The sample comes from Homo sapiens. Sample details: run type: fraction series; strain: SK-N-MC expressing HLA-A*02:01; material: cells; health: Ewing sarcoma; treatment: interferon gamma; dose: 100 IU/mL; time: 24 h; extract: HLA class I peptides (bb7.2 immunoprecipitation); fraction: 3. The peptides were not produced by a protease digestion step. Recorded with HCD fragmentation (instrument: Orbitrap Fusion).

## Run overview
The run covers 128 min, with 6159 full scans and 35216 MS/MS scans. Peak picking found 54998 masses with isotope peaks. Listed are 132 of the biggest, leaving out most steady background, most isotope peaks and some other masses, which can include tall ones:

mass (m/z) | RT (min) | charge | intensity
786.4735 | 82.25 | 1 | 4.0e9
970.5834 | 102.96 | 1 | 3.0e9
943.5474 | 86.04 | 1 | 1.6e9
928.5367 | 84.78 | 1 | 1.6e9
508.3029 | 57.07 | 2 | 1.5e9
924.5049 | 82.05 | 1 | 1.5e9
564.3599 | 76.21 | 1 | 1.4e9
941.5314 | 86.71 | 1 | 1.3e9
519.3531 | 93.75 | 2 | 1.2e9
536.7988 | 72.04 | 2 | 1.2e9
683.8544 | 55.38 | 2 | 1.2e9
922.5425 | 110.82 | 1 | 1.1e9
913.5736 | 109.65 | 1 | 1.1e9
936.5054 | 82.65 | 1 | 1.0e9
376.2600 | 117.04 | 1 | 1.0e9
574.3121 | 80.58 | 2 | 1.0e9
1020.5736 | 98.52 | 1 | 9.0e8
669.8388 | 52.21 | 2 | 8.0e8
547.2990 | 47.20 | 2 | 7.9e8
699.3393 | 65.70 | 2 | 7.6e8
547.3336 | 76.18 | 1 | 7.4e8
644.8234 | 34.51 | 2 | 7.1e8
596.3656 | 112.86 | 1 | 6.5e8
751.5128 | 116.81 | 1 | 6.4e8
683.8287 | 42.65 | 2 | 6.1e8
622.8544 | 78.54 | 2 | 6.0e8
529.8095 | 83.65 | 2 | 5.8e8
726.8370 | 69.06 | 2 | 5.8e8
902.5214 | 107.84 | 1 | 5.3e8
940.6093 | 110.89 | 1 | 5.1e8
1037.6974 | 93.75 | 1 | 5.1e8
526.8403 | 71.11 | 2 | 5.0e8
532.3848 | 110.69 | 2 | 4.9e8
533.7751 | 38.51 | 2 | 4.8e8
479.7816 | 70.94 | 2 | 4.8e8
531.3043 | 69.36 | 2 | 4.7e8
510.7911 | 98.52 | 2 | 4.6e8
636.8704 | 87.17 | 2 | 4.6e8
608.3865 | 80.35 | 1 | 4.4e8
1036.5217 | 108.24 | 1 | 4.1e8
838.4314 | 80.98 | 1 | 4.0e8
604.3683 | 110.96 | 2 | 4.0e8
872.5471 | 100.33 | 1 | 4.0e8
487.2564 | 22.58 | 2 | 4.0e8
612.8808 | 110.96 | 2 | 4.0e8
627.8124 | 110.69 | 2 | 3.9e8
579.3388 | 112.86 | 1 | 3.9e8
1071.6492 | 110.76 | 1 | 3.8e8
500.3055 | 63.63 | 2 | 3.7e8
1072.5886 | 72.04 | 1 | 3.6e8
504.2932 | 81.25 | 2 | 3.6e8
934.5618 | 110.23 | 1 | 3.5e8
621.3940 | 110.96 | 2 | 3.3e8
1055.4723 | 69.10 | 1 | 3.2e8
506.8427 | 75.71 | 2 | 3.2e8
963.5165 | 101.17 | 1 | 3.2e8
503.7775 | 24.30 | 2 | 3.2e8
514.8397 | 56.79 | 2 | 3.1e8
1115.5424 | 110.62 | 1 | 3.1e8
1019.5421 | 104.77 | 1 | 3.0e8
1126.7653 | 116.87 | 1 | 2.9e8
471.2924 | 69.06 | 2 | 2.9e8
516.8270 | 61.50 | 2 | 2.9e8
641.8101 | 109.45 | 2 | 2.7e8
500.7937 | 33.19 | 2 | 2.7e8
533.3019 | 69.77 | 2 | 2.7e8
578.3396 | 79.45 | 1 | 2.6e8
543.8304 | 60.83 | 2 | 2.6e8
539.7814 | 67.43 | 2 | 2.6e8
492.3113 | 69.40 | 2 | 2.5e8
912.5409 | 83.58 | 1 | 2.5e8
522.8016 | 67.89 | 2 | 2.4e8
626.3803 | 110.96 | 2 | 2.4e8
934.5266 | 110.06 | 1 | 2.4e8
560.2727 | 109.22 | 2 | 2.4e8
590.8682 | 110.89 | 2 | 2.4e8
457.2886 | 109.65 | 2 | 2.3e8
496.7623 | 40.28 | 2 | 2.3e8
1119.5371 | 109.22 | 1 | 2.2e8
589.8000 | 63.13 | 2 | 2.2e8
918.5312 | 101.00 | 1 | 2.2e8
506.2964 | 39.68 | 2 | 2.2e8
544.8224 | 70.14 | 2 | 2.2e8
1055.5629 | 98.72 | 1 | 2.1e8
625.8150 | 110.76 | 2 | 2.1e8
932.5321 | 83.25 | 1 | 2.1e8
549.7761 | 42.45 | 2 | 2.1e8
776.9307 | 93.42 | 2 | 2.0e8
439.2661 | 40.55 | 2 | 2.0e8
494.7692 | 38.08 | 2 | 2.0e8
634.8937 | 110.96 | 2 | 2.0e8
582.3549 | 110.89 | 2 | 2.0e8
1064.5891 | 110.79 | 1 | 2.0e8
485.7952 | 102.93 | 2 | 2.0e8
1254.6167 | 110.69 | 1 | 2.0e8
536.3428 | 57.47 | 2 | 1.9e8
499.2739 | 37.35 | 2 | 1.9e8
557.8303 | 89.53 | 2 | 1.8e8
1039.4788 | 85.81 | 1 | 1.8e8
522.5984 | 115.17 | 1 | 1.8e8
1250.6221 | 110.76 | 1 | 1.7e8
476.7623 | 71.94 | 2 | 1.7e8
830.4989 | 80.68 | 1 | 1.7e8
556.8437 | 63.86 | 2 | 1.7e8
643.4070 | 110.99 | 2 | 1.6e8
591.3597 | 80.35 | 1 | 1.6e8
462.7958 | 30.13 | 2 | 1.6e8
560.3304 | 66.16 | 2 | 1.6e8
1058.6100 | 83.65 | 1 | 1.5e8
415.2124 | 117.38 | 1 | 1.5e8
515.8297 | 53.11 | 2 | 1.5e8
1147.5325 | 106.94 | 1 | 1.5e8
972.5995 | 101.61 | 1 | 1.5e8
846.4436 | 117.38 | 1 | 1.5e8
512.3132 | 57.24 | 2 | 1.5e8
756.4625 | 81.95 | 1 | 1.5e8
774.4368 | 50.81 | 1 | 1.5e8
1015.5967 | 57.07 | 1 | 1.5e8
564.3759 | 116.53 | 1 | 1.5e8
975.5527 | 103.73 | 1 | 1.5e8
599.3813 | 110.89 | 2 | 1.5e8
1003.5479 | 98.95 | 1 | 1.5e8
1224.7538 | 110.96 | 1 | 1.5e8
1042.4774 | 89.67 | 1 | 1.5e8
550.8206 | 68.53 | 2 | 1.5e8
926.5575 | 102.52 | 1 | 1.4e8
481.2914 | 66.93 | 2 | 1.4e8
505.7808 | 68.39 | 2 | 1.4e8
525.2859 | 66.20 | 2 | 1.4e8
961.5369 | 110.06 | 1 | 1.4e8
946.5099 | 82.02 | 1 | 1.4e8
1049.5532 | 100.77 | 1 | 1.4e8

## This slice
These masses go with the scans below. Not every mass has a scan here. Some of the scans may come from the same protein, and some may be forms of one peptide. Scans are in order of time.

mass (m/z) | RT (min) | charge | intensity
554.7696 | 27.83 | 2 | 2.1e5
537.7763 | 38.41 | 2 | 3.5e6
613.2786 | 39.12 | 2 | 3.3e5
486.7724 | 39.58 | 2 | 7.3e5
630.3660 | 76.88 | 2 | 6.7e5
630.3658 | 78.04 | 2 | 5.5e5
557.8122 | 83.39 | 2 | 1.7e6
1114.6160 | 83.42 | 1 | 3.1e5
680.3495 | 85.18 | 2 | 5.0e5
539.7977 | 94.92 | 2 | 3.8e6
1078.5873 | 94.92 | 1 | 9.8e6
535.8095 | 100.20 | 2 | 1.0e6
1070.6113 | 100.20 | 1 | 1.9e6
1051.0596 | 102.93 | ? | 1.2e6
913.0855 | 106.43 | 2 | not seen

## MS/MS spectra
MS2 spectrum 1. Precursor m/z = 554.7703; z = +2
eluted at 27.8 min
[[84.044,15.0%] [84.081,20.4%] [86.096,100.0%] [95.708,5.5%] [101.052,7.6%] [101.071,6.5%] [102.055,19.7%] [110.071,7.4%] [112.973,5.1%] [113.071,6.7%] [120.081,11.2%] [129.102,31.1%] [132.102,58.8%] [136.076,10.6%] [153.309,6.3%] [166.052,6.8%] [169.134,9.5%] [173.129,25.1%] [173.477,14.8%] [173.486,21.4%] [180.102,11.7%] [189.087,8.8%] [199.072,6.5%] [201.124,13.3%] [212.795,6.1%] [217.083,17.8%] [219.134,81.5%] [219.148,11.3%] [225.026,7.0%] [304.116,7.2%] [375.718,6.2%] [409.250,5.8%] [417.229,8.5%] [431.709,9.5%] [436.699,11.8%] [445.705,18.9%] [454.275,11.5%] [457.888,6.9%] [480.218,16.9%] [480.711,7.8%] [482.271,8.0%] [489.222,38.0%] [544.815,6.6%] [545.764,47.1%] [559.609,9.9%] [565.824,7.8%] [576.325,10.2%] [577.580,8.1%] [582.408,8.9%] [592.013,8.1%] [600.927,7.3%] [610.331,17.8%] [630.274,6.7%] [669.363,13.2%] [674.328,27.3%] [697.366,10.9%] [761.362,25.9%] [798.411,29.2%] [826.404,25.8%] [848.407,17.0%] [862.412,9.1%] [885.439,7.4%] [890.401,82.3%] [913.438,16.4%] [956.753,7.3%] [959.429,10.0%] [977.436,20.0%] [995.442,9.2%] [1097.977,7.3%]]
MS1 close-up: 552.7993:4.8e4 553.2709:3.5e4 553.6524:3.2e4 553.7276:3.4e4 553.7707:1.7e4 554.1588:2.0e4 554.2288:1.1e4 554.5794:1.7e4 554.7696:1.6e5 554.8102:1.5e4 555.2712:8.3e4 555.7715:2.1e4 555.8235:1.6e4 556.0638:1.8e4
Best hit: LM[Oxidation]REQSESL (0.95)
Protein: Microtubule cross-linking factor 3 (MTCL3, Q5TF21)
Matched peaks: 84.04 imm E-H2O | 86.10 imm L/I | 101.07 imm Q | 102.06 imm E | 132.10 y1 | 189.09 int SE-CO | 199.07 int SE-H2O | 201.12 y2-H2O | 217.08 int SE | 219.13 y2 | 304.12 int SES | 417.23 b3 | 436.70 b7-H2O^2 | 445.71 b7^2 | 480.22 b8-H2O^2 | 480.71 b8-NH3^2 | 482.27 b4-CH4SO | 489.22 b8^2 | 545.76 precursor-H2O^2 | 610.33 b5-CH4SO | 674.33 b5 | 697.37 b6-CH4SO | 761.36 b6 | 826.40 b7-CH4SO | 848.41 y7 | 862.41 a7 | 890.40 b7 | 913.44 b8-CH4SO | 959.43 b8-H2O | 977.44 b8 | 995.44 y8

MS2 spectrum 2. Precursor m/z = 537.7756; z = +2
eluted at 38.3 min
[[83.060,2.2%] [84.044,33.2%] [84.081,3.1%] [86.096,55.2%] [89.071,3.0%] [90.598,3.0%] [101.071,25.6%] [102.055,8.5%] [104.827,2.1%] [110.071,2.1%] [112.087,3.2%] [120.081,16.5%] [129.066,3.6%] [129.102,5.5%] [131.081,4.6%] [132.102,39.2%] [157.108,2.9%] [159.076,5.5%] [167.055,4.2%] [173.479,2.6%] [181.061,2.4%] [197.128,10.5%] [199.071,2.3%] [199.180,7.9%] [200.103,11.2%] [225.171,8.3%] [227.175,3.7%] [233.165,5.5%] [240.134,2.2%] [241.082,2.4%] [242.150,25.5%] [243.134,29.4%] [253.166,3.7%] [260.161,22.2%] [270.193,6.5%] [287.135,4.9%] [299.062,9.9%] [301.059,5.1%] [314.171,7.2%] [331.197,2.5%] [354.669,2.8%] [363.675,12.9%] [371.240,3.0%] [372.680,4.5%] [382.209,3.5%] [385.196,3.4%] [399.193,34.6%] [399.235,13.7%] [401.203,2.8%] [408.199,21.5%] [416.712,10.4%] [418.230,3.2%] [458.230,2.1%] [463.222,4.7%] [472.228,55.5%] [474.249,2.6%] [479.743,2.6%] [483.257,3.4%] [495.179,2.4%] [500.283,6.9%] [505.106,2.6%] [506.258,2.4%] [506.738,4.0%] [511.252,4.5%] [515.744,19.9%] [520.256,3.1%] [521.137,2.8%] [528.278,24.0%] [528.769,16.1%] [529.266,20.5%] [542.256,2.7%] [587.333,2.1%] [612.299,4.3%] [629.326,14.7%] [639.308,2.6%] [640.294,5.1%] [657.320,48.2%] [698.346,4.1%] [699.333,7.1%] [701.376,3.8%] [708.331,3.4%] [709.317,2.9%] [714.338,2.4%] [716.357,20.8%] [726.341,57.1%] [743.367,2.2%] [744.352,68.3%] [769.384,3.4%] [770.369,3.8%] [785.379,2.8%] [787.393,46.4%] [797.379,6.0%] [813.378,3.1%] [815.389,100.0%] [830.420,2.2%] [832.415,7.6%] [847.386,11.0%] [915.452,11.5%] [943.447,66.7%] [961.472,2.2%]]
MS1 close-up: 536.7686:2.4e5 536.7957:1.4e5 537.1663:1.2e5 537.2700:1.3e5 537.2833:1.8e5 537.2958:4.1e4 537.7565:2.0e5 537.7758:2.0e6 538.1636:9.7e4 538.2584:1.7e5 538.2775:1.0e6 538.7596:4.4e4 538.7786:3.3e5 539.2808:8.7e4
Best hit: RLEEESAQL (0.99)
Protein: Rab GTPase-activating protein 1 (RABGAP1, Q9Y3P9)
Matched peaks: 84.04 imm E-H2O | 86.10 imm L/I | 101.07 imm Q | 102.06 imm E | 112.09 imm R-NH3 | 131.08 int SA-CO | 132.10 y1 | 159.08 int SA | 200.10 int AQ | 242.15 y2-H2O | 243.13 y2-NH3 | 253.17 b2-NH3 | 260.16 y2 | 270.19 b2 | 287.14 int SAQ | 314.17 y3-NH3 | 331.20 y3 | 363.68 b6-H2O^2 | 371.24 a3 | 372.68 b6^2 | 382.21 b3-NH3 | 399.19 b7-H2O^2 | 399.24 b3 | 401.20 y4-NH3 | 408.20 b7^2 | 418.23 y4 | 463.22 b8-H2O^2 | 472.23 b8^2 | 500.28 a4 | 511.25 b4-NH3 | 528.28 b4 | 528.77 precursor-H2O^2 | 529.27 precursor-NH3^2 | 629.33 a5 | 639.31 b5-H2O | 640.29 b5-NH3 | 657.32 b5 | 716.36 a6 | 726.34 b6-H2O | 744.35 b6 | 787.39 a7 | 797.38 b7-H2O | 815.39 b7 | 915.45 a8 | 943.45 b8

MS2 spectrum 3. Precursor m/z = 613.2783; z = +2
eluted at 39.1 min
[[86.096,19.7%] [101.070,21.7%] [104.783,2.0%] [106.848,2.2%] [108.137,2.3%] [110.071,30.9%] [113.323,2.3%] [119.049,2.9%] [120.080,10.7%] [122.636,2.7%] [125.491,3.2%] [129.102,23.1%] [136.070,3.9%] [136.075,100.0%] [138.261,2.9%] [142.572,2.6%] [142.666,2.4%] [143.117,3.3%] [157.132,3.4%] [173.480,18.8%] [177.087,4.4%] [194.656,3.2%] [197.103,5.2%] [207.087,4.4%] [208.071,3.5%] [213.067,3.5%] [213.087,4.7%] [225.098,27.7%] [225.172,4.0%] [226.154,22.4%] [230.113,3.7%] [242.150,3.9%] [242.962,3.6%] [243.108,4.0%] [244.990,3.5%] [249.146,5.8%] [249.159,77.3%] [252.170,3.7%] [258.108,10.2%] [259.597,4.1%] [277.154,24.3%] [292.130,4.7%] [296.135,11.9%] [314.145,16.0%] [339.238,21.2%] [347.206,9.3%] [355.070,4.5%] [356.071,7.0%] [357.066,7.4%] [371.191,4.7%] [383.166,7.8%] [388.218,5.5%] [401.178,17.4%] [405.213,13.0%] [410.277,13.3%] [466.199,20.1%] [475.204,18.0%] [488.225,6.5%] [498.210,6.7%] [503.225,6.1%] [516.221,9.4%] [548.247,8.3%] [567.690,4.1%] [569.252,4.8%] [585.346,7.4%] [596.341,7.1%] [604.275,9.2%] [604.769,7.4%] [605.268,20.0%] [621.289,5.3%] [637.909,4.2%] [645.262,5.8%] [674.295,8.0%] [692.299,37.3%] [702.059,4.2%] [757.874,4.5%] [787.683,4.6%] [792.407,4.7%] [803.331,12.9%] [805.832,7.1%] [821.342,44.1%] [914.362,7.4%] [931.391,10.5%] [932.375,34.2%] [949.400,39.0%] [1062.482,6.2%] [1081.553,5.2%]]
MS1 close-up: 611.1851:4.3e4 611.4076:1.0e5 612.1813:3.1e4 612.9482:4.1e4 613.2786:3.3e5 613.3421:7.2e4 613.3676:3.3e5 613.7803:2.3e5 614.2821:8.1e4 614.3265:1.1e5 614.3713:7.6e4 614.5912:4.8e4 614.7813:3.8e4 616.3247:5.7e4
Best hit: YLQESGFSHSA (0.99)
Protein: F-box-like/WD repeat-containing protein TBL1XR1 (TBL1XR1, Q9BZK7) (or a close relative)
Matched peaks: 86.10 imm L/I | 101.07 imm Q | 110.07 imm H | 120.08 imm F | 136.08 imm Y | 177.09 y2 | 197.10 int SH-CO | 207.09 int SH-H2O | 225.10 int SH | 230.11 int QE-CO | 242.15 int LQ | 249.16 a2 | 258.11 int QE | 277.15 b2 | 292.13 int SGF | 296.14 y3-H2O | 314.15 y3 | 371.19 int LQE | 383.17 y4-H2O | 401.18 y4 | 405.21 b3 | 466.20 y9-H2O^2 | 475.20 y9^2 | 548.25 y5 | 604.28 precursor-H2O^2 | 604.77 precursor-NH3^2 | 605.27 y6 | 621.29 b5 | 674.30 y7-H2O | 692.30 y7 | 803.33 y8-H2O | 821.34 y8 | 931.39 y9-H2O | 932.38 y9-NH3 | 949.40 y9 | 1062.48 y10

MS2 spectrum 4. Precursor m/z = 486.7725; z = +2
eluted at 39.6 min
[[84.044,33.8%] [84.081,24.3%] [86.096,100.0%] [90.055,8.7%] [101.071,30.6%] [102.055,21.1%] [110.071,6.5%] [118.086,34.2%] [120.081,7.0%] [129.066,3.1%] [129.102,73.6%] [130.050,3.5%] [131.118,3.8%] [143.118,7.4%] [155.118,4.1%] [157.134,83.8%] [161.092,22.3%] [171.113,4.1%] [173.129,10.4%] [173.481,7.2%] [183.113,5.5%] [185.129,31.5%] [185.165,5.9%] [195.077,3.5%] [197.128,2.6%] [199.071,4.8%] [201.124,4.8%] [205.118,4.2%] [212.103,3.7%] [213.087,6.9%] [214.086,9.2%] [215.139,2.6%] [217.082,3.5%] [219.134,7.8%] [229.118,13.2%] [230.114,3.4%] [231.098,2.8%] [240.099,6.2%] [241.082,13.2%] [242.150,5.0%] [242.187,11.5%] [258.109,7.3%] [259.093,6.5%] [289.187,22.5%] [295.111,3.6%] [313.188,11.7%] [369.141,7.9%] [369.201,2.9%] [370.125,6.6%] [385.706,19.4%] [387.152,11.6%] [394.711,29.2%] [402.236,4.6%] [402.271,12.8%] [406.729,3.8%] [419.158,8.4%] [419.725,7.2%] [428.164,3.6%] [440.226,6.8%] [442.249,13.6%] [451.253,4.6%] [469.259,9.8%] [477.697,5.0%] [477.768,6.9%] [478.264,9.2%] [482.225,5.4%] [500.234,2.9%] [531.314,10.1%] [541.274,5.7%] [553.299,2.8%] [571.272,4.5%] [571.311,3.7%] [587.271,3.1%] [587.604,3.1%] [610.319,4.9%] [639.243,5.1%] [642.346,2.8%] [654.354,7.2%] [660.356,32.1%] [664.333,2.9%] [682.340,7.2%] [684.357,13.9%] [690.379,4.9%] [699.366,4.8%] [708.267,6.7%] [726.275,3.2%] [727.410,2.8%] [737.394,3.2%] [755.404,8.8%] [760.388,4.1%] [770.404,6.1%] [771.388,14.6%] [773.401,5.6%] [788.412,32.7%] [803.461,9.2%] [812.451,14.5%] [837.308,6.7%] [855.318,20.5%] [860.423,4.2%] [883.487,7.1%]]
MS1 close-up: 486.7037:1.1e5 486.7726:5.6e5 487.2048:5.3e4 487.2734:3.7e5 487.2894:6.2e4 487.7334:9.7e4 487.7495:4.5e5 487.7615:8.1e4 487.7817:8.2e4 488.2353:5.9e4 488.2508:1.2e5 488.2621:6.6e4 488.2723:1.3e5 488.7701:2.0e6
Best hit: ALQEELKAA (0.90) / ALQEKELAA (0.05)
Protein: Microtubule cross-linking factor 3 (MTCL3, Q5TF21)
Matched peaks (best match): 84.04 imm E-H2O | 84.08 imm K-NH3 | 86.10 imm L/I | 90.06 y1 | 101.07 imm Q | 102.06 imm E | 157.13 a2 | 161.09 y2 | 185.13 b2 | 230.11 int QE-CO | 231.10 int EE-CO | 240.10 int QE-H2O | 241.08 int EE-H2O | 242.15 int LQ | 242.19 int LK | 258.11 int QE | 259.09 int EE | 289.19 y3 | 313.19 b3 | 369.14 int QEE-H2O | 385.71 y7-H2O^2 | 387.15 int QEE | 394.71 y7^2 | 402.27 y4 | 406.73 b7^2 | 442.25 b8^2 | 451.25 y8^2 | 477.77 precursor-H2O^2 | 500.23 int LQEE | 531.31 y5 | 571.27 b5 | 642.35 y6-H2O | 660.36 y6 | 684.36 b6 | 770.40 y7-H2O | 771.39 y7-NH3 | 788.41 y7 | 812.45 b7 | 883.49 b8

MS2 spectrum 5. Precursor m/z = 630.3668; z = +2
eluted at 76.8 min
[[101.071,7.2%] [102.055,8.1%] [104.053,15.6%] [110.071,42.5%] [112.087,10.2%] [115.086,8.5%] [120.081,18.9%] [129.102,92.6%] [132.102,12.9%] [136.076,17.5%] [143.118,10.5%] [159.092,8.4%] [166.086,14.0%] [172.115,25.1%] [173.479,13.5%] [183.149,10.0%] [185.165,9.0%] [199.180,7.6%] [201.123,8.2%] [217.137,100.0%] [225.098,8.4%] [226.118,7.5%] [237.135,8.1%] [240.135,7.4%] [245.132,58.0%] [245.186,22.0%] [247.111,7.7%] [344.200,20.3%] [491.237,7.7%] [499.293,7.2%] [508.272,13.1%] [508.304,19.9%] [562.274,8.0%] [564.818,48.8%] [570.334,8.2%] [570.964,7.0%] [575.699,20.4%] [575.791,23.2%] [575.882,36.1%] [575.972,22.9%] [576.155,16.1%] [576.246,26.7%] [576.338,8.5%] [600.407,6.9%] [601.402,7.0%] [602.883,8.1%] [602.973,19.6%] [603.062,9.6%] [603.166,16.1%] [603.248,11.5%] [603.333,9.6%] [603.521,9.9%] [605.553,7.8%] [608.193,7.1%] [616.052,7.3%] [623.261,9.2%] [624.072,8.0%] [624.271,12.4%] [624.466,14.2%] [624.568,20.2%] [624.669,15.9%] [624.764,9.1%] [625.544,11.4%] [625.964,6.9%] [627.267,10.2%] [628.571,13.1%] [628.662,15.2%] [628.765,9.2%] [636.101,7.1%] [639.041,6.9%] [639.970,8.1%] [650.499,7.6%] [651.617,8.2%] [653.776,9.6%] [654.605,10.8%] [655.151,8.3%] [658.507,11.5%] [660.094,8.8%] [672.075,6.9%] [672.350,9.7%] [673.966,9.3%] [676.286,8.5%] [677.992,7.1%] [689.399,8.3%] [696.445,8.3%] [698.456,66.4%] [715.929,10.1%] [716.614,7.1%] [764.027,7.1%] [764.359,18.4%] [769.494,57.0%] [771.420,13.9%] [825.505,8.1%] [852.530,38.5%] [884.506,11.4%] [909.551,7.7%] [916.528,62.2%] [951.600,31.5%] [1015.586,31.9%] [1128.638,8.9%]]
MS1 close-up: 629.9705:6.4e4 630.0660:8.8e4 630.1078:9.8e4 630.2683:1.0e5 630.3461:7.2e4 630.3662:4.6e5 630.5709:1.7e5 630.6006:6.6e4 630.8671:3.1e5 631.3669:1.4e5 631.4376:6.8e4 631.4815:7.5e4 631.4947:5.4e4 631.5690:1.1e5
Best hit: MLVM[Oxidation]APRTVLL (0.99)
Protein: HLA class I histocompatibility antigen, B alpha chain (HLA-B, P01889)
Matched peaks: 104.05 imm M | 112.09 imm R-NH3 | 132.10 y1 | 217.14 a2 | 245.13 b2 | 245.19 y2 | 344.20 b3 | 491.24 b4 | 499.29 y9-H2O^2 | 508.27 b9^2 | 508.30 y9^2 | 562.27 b5 | 564.82 b10^2 | 601.40 y5 | 698.46 y6 | 769.49 y7 | 852.53 y8-CH4SO | 916.53 y8 | 951.60 y9-CH4SO | 1015.59 y9 | 1128.64 b10

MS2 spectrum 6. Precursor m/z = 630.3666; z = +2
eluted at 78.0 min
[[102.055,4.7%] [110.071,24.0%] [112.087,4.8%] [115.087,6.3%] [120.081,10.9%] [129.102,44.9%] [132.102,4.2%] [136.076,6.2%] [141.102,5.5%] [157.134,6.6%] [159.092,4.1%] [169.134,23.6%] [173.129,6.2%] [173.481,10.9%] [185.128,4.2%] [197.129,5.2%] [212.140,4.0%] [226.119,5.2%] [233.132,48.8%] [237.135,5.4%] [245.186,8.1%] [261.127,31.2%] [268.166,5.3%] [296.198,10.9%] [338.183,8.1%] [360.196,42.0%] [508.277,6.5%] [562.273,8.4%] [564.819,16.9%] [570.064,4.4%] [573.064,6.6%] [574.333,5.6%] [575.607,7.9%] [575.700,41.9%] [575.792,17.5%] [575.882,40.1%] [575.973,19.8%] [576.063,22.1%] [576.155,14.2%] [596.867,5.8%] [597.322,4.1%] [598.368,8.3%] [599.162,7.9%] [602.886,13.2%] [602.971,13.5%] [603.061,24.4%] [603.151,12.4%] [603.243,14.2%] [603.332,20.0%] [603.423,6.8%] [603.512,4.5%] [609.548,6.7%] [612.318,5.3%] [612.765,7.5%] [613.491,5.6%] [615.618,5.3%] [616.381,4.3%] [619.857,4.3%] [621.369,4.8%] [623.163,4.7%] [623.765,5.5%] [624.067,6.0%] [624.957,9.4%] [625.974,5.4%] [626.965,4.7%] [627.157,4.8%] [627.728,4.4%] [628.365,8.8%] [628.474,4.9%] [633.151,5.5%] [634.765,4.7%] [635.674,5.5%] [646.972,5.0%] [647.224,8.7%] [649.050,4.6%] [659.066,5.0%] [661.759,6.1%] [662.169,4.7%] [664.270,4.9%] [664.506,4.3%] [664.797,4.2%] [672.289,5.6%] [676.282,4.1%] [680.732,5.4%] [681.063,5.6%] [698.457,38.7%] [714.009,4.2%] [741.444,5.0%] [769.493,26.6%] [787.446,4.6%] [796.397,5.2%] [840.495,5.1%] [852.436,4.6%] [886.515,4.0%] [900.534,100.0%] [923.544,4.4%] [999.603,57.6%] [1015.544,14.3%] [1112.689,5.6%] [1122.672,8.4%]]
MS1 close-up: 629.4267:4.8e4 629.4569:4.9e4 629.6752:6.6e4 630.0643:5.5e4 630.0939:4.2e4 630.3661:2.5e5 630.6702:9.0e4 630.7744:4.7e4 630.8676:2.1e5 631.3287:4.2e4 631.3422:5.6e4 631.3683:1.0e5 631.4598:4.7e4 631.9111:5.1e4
Same precursor as scan 5. A modification may sit on another residue here, which would move the fragments between the two sites. Recurring here: scan 5's b5, b9^2, b10^2, y1, y2, y6 and y7.
Best hit: M[Oxidation]LVMAPRTVLL (0.99)
Protein: HLA class I histocompatibility antigen, B alpha chain (HLA-B, P01889)
Matched peaks: 112.09 imm R-NH3 | 132.10 y1 | 197.13 b2-CH4SO | 233.13 a2 | 245.19 y2 | 261.13 b2 | 296.20 b3-CH4SO | 360.20 b3 | 508.28 b9^2 | 562.27 b5 | 564.82 b10^2 | 598.37 precursor-CH4SO^2 | 698.46 y6 | 769.49 y7 | 900.53 y8 | 999.60 y9 | 1015.54 b9 | 1112.69 y10

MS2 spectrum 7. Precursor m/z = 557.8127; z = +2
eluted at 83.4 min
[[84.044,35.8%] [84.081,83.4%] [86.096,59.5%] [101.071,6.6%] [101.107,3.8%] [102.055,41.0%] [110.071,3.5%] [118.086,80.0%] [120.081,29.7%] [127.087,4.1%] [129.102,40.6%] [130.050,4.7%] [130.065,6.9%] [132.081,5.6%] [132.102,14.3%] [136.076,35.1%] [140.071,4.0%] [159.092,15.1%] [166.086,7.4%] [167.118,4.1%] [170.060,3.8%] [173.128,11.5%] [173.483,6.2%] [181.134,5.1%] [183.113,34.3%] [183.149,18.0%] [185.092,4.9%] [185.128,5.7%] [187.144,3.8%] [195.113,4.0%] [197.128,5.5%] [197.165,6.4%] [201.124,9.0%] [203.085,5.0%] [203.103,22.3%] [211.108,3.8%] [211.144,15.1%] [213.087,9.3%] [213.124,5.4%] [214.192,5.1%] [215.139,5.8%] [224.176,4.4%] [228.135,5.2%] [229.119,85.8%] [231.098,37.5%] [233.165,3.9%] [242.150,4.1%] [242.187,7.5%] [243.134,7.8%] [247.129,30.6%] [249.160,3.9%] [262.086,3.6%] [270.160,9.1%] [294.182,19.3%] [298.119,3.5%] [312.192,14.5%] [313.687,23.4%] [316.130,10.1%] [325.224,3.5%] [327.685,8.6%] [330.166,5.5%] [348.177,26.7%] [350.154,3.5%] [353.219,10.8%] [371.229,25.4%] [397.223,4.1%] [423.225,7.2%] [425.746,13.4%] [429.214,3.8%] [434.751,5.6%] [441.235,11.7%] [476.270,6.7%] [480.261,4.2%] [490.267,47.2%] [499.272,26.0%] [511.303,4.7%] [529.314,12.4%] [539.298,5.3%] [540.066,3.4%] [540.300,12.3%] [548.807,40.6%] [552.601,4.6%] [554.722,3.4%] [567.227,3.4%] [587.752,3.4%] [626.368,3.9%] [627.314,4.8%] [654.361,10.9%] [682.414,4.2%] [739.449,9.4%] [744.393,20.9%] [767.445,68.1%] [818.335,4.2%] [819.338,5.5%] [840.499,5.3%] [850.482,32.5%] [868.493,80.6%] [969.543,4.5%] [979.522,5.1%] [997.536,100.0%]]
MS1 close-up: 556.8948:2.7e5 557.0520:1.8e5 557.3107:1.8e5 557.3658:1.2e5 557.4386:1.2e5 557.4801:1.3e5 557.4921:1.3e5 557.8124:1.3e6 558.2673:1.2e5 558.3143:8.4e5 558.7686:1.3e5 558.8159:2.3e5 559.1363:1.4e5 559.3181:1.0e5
Best hit: KLEWPLTEV (0.99)
Protein: Glyoxalase domain-containing protein 4 (GLOD4, Q9HC38)
Matched peaks: 84.04 imm E-H2O | 84.08 imm K-NH3 | 86.10 imm L/I | 101.11 a1 | 102.06 imm E | 118.09 y1 | 159.09 imm W | 183.15 int PL-CO | 187.14 int LT-CO | 197.13 int LT-H2O | 203.10 int TE-CO | 211.14 int PL | 213.09 int TE-H2O | 214.19 a2 | 215.14 int LT | 224.18 b2-H2O | 229.12 y2-H2O | 231.10 int TE | 242.19 b2 | 243.13 int LE | 247.13 y2 | 294.18 int PLT-H2O | 298.12 int EW-H2O | 312.19 int PLT | 316.13 int EW | 327.69 b5^2 | 330.17 y3-H2O | 348.18 y3 | 353.22 b3-H2O | 371.23 b3 | 397.22 int WPL | 425.75 b7-H2O^2 | 429.21 int LEW | 434.75 b7^2 | 441.24 int PLTE | 490.27 b8-H2O^2 | 499.27 b8^2 | 539.30 b4-H2O | 540.30 y5-H2O | 548.81 precursor-H2O^2 | 626.37 a5 | 654.36 b5 | 739.45 a6 | 744.39 y6 | 767.45 b6 | 840.50 a7 | 850.48 b7-H2O | 868.49 b7 | 969.54 a8 | 979.52 b8-H2O | 997.54 b8

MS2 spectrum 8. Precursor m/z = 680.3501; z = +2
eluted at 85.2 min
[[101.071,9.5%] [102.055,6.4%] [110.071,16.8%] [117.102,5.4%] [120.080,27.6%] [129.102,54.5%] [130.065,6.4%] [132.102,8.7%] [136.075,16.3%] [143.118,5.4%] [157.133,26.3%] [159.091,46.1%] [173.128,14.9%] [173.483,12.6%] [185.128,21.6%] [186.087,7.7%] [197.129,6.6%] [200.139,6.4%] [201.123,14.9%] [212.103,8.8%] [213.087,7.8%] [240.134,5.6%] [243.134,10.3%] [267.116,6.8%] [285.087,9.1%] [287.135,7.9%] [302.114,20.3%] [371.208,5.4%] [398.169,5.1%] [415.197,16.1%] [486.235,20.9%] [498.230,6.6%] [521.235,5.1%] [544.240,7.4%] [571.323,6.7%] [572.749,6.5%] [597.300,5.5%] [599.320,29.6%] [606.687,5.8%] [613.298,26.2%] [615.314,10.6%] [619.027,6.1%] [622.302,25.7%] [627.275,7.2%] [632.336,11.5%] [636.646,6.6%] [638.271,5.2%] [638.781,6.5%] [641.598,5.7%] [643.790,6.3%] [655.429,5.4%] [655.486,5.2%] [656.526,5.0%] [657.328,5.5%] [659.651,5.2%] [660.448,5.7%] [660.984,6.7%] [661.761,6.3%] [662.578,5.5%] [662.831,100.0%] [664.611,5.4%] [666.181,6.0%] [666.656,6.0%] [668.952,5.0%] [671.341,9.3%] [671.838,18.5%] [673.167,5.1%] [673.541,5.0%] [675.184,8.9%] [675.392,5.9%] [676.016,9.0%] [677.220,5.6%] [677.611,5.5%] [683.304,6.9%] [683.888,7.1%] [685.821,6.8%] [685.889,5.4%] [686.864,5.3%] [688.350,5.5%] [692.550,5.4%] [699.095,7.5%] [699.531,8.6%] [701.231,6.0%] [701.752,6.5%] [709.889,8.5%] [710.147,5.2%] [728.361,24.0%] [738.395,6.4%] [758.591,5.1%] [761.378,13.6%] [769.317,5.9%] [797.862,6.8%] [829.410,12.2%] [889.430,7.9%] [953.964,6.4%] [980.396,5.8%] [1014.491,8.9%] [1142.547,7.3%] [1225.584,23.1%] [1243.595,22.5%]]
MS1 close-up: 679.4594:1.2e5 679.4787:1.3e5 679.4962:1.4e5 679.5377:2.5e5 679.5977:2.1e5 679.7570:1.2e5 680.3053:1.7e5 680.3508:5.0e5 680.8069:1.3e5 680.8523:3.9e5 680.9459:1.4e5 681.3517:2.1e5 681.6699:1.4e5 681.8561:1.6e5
Best hit: ALWDIETGQQTV-[Amidated] (0.99)
Protein: Guanine nucleotide-binding protein G(I)/G(S)/G(T) subunit beta-2 (GNB2, P62879)
Matched peaks: 101.07 imm Q | 102.06 imm E | 117.10 y1 | 157.13 a2 | 159.09 imm W | 185.13 b2 | 200.14 y2-H2O | 287.14 int TGQ | 371.21 b3 | 415.20 int LWD | 486.24 b4 | 544.24 int WDIE | 571.32 a5 | 599.32 b5 | 615.31 y6-NH3 | 632.34 y6 | 671.34 precursor-H2O^2 | 671.84 precursor-NH3^2 | 728.36 b6 | 761.38 y7 | 829.41 b7 | 1014.49 b9 | 1142.55 b10 | 1225.58 b11-H2O | 1243.60 b11

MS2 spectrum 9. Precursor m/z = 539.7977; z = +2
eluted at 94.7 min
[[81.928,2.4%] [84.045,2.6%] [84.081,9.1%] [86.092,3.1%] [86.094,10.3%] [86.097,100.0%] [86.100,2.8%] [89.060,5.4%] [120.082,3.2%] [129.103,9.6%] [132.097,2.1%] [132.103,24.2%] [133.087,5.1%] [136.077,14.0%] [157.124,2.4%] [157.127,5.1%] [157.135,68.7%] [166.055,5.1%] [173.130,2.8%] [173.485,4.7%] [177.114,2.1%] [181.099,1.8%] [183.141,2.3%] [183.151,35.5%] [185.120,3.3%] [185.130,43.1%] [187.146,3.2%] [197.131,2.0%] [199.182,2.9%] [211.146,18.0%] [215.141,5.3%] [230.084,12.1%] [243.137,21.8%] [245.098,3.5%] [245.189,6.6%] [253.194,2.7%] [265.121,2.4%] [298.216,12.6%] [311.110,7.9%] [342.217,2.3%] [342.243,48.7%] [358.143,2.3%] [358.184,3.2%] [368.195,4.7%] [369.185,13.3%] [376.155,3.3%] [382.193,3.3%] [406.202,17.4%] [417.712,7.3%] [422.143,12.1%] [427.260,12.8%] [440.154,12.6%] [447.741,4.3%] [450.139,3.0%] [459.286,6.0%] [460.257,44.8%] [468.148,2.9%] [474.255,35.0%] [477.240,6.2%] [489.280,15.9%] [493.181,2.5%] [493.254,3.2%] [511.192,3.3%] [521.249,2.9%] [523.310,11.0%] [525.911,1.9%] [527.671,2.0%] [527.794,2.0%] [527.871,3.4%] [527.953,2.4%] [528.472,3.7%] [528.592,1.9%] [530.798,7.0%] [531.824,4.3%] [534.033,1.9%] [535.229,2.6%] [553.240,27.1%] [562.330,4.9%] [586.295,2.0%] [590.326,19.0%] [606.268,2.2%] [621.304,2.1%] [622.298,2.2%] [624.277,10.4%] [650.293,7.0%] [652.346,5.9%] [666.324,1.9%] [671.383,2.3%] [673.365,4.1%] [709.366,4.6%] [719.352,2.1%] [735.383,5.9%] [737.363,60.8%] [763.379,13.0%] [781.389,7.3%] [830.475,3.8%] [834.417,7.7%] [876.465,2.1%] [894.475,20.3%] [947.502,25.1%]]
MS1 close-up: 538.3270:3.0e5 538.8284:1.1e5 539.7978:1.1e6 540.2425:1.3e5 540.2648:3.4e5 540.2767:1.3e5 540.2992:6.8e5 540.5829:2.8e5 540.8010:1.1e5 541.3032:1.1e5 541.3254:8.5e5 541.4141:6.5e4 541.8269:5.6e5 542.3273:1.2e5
Best hit: AIIEYM[Oxidation]PLL (0.99)
Protein: Serine/threonine-protein phosphatase 2A 65 kDa regulatory subunit A alpha isoform (PPP2R1A, P30153) (or a close relative)
Matched peaks: 84.05 imm E-H2O | 86.10 imm L/I | 132.10 y1 | 136.08 imm Y | 157.14 a2 | 183.15 int PL-CO | 185.13 b2 | 211.15 int PL | 215.14 int IE-CO | 243.14 int IE | 245.10 int M[Oxidation]P | 245.19 y2 | 298.22 b3 | 311.11 int YM[Oxidation] | 342.24 y3 | 358.18 int M[Oxidation]PL | 406.20 int IEY | 422.14 int EYM[Oxidation]-H2O | 427.26 b4 | 440.15 int EYM[Oxidation] | 489.28 y4 | 521.25 int YM[Oxidation]PL | 530.80 precursor-H2O^2 | 553.24 int IEYM[Oxidation] | 562.33 a5 | 590.33 b5 | 652.35 y5 | 673.37 b6-CH4SO | 709.37 a6 | 719.35 b6-H2O | 737.36 b6 | 763.38 y6-H2O | 781.39 y6 | 830.48 y7-CH4SO | 834.42 b7 | 876.47 y7-H2O | 894.48 y7 | 947.50 b8

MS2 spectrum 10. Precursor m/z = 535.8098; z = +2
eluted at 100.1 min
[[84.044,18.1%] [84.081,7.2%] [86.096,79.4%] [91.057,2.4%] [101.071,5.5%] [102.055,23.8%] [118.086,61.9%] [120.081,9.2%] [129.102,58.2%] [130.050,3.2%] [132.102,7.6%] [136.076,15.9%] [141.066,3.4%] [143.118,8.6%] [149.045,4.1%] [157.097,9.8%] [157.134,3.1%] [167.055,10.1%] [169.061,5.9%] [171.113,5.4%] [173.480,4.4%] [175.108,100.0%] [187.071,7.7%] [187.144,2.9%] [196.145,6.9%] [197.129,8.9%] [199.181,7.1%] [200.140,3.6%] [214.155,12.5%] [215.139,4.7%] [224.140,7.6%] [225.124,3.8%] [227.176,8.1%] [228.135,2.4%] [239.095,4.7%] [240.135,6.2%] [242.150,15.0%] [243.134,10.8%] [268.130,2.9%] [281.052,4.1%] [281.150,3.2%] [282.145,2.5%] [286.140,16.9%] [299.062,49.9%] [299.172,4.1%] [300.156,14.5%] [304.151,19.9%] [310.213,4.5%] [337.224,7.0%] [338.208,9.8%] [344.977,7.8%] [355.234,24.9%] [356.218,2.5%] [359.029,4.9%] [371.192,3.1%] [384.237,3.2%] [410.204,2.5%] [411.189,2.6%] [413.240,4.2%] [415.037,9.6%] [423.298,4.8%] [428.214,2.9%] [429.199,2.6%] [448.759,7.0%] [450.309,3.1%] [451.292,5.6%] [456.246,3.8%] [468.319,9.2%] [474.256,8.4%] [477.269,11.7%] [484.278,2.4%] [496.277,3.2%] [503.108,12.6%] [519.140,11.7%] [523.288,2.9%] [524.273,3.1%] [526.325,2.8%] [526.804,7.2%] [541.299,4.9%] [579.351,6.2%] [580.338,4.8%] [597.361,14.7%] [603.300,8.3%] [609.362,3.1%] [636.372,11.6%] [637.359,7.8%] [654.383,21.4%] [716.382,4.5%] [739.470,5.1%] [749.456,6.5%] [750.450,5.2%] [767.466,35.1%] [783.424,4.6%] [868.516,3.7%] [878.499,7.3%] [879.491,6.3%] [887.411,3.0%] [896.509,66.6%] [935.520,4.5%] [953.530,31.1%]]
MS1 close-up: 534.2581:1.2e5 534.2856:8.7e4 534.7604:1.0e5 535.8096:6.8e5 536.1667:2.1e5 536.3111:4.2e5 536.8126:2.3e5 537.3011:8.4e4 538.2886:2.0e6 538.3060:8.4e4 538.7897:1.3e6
Best hit: QLLLEGLEGV (0.99)
Protein: Gasdermin-D (GSDMD, P57764)
Matched peaks: 84.04 imm E-H2O | 86.10 imm L/I | 101.07 a1 | 102.06 imm E | 118.09 y1 | 143.12 int GL-CO | 157.10 y2-H2O | 169.06 int EG-H2O | 171.11 int GL | 175.11 y2 | 187.07 int EG | 199.18 int LL-CO | 214.16 a2 | 215.14 int LE-CO | 224.14 b2-H2O | 225.12 b2-NH3 | 227.18 int LL | 242.15 b2 | 243.13 int LE | 282.15 int LEG-H2O | 286.14 y3-H2O | 300.16 int LEG | 304.15 y3 | 337.22 b3-H2O | 338.21 b3-NH3 | 355.23 b3 | 356.22 int LLE | 413.24 int LLEG | 429.20 int EGLE | 450.31 b4-H2O | 451.29 b4-NH3 | 456.25 y5-H2O | 468.32 b4 | 474.26 y5 | 526.80 precursor-H2O^2 | 579.35 b5-H2O | 580.34 b5-NH3 | 597.36 b5 | 603.30 y6 | 636.37 b6-H2O | 637.36 b6-NH3 | 654.38 b6 | 716.38 y7 | 739.47 a7 | 749.46 b7-H2O | 767.47 b7 | 868.52 a8 | 878.50 b8-H2O | 879.49 b8-NH3 | 896.51 b8 | 935.52 b9-H2O | 953.53 b9

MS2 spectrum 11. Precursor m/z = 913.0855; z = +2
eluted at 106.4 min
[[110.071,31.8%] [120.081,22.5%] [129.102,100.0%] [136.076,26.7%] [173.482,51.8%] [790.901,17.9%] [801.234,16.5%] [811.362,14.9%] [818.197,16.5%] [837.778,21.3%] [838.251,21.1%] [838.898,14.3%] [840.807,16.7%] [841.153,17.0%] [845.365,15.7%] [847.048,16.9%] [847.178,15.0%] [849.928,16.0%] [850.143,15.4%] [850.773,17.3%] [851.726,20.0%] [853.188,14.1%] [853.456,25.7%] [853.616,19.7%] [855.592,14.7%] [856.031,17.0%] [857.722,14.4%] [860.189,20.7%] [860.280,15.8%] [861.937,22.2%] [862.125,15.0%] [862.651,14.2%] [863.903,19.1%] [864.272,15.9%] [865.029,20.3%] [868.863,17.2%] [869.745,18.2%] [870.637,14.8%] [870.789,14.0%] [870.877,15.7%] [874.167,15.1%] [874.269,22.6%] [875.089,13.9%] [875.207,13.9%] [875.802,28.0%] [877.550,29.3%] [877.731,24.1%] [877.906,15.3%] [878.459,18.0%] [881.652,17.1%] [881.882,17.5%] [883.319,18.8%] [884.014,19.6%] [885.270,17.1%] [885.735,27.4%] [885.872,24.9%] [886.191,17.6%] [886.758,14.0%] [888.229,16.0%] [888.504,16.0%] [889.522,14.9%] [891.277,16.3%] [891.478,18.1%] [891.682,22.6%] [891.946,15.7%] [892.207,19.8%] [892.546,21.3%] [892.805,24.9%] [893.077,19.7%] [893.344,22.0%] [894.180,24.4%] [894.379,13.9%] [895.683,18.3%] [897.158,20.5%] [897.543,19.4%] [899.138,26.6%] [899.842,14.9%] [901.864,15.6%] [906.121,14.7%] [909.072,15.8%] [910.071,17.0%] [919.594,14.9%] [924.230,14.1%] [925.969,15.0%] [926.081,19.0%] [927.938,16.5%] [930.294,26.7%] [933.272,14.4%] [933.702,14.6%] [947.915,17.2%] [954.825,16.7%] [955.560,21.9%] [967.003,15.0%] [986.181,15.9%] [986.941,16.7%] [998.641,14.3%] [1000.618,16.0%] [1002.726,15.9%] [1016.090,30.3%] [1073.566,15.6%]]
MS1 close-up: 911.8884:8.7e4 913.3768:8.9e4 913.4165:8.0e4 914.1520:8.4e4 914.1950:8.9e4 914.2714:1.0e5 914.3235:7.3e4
Best hit: unknown

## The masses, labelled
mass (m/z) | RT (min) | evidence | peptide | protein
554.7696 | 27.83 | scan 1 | LM[Oxidation]REQSESL | MTCL3
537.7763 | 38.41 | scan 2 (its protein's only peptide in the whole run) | RLEEESAQL | RABGAP1 (rests on one peptide)
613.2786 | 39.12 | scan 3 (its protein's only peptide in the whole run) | YLQESGFSHSA | TBL1XR1 (or a close relative) (rests on one peptide)
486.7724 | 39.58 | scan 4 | ALQEELKAA | MTCL3
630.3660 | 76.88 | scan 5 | MLVM[Oxidation]APRTVLL | HLA-B
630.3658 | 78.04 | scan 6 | M[Oxidation]LVMAPRTVLL | HLA-B
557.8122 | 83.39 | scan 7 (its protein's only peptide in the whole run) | KLEWPLTEV | GLOD4 (rests on one peptide)
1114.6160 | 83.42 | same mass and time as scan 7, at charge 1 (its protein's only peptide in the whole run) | KLEWPLTEV | GLOD4 (rests on one peptide)
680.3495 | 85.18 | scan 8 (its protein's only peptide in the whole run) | ALWDIETGQQTV-[Amidated] | GNB2 (rests on one peptide)
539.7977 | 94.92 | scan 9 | AIIEYM[Oxidation]PLL | PPP2R1A (or a close relative)
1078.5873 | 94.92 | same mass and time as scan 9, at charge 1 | AIIEYM[Oxidation]PLL | PPP2R1A (or a close relative)
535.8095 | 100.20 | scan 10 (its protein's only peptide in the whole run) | QLLLEGLEGV | GSDMD (rests on one peptide)
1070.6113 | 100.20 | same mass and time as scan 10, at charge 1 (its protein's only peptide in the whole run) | QLLLEGLEGV | GSDMD (rests on one peptide)
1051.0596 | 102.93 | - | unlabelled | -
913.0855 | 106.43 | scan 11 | unlabelled | -

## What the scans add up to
- Scans 1 and 4: 2 peptides of Microtubule cross-linking factor 3 (MTCL3, Q5TF21). These scans cover residues 634-642 and 700-708 of its 947 residues.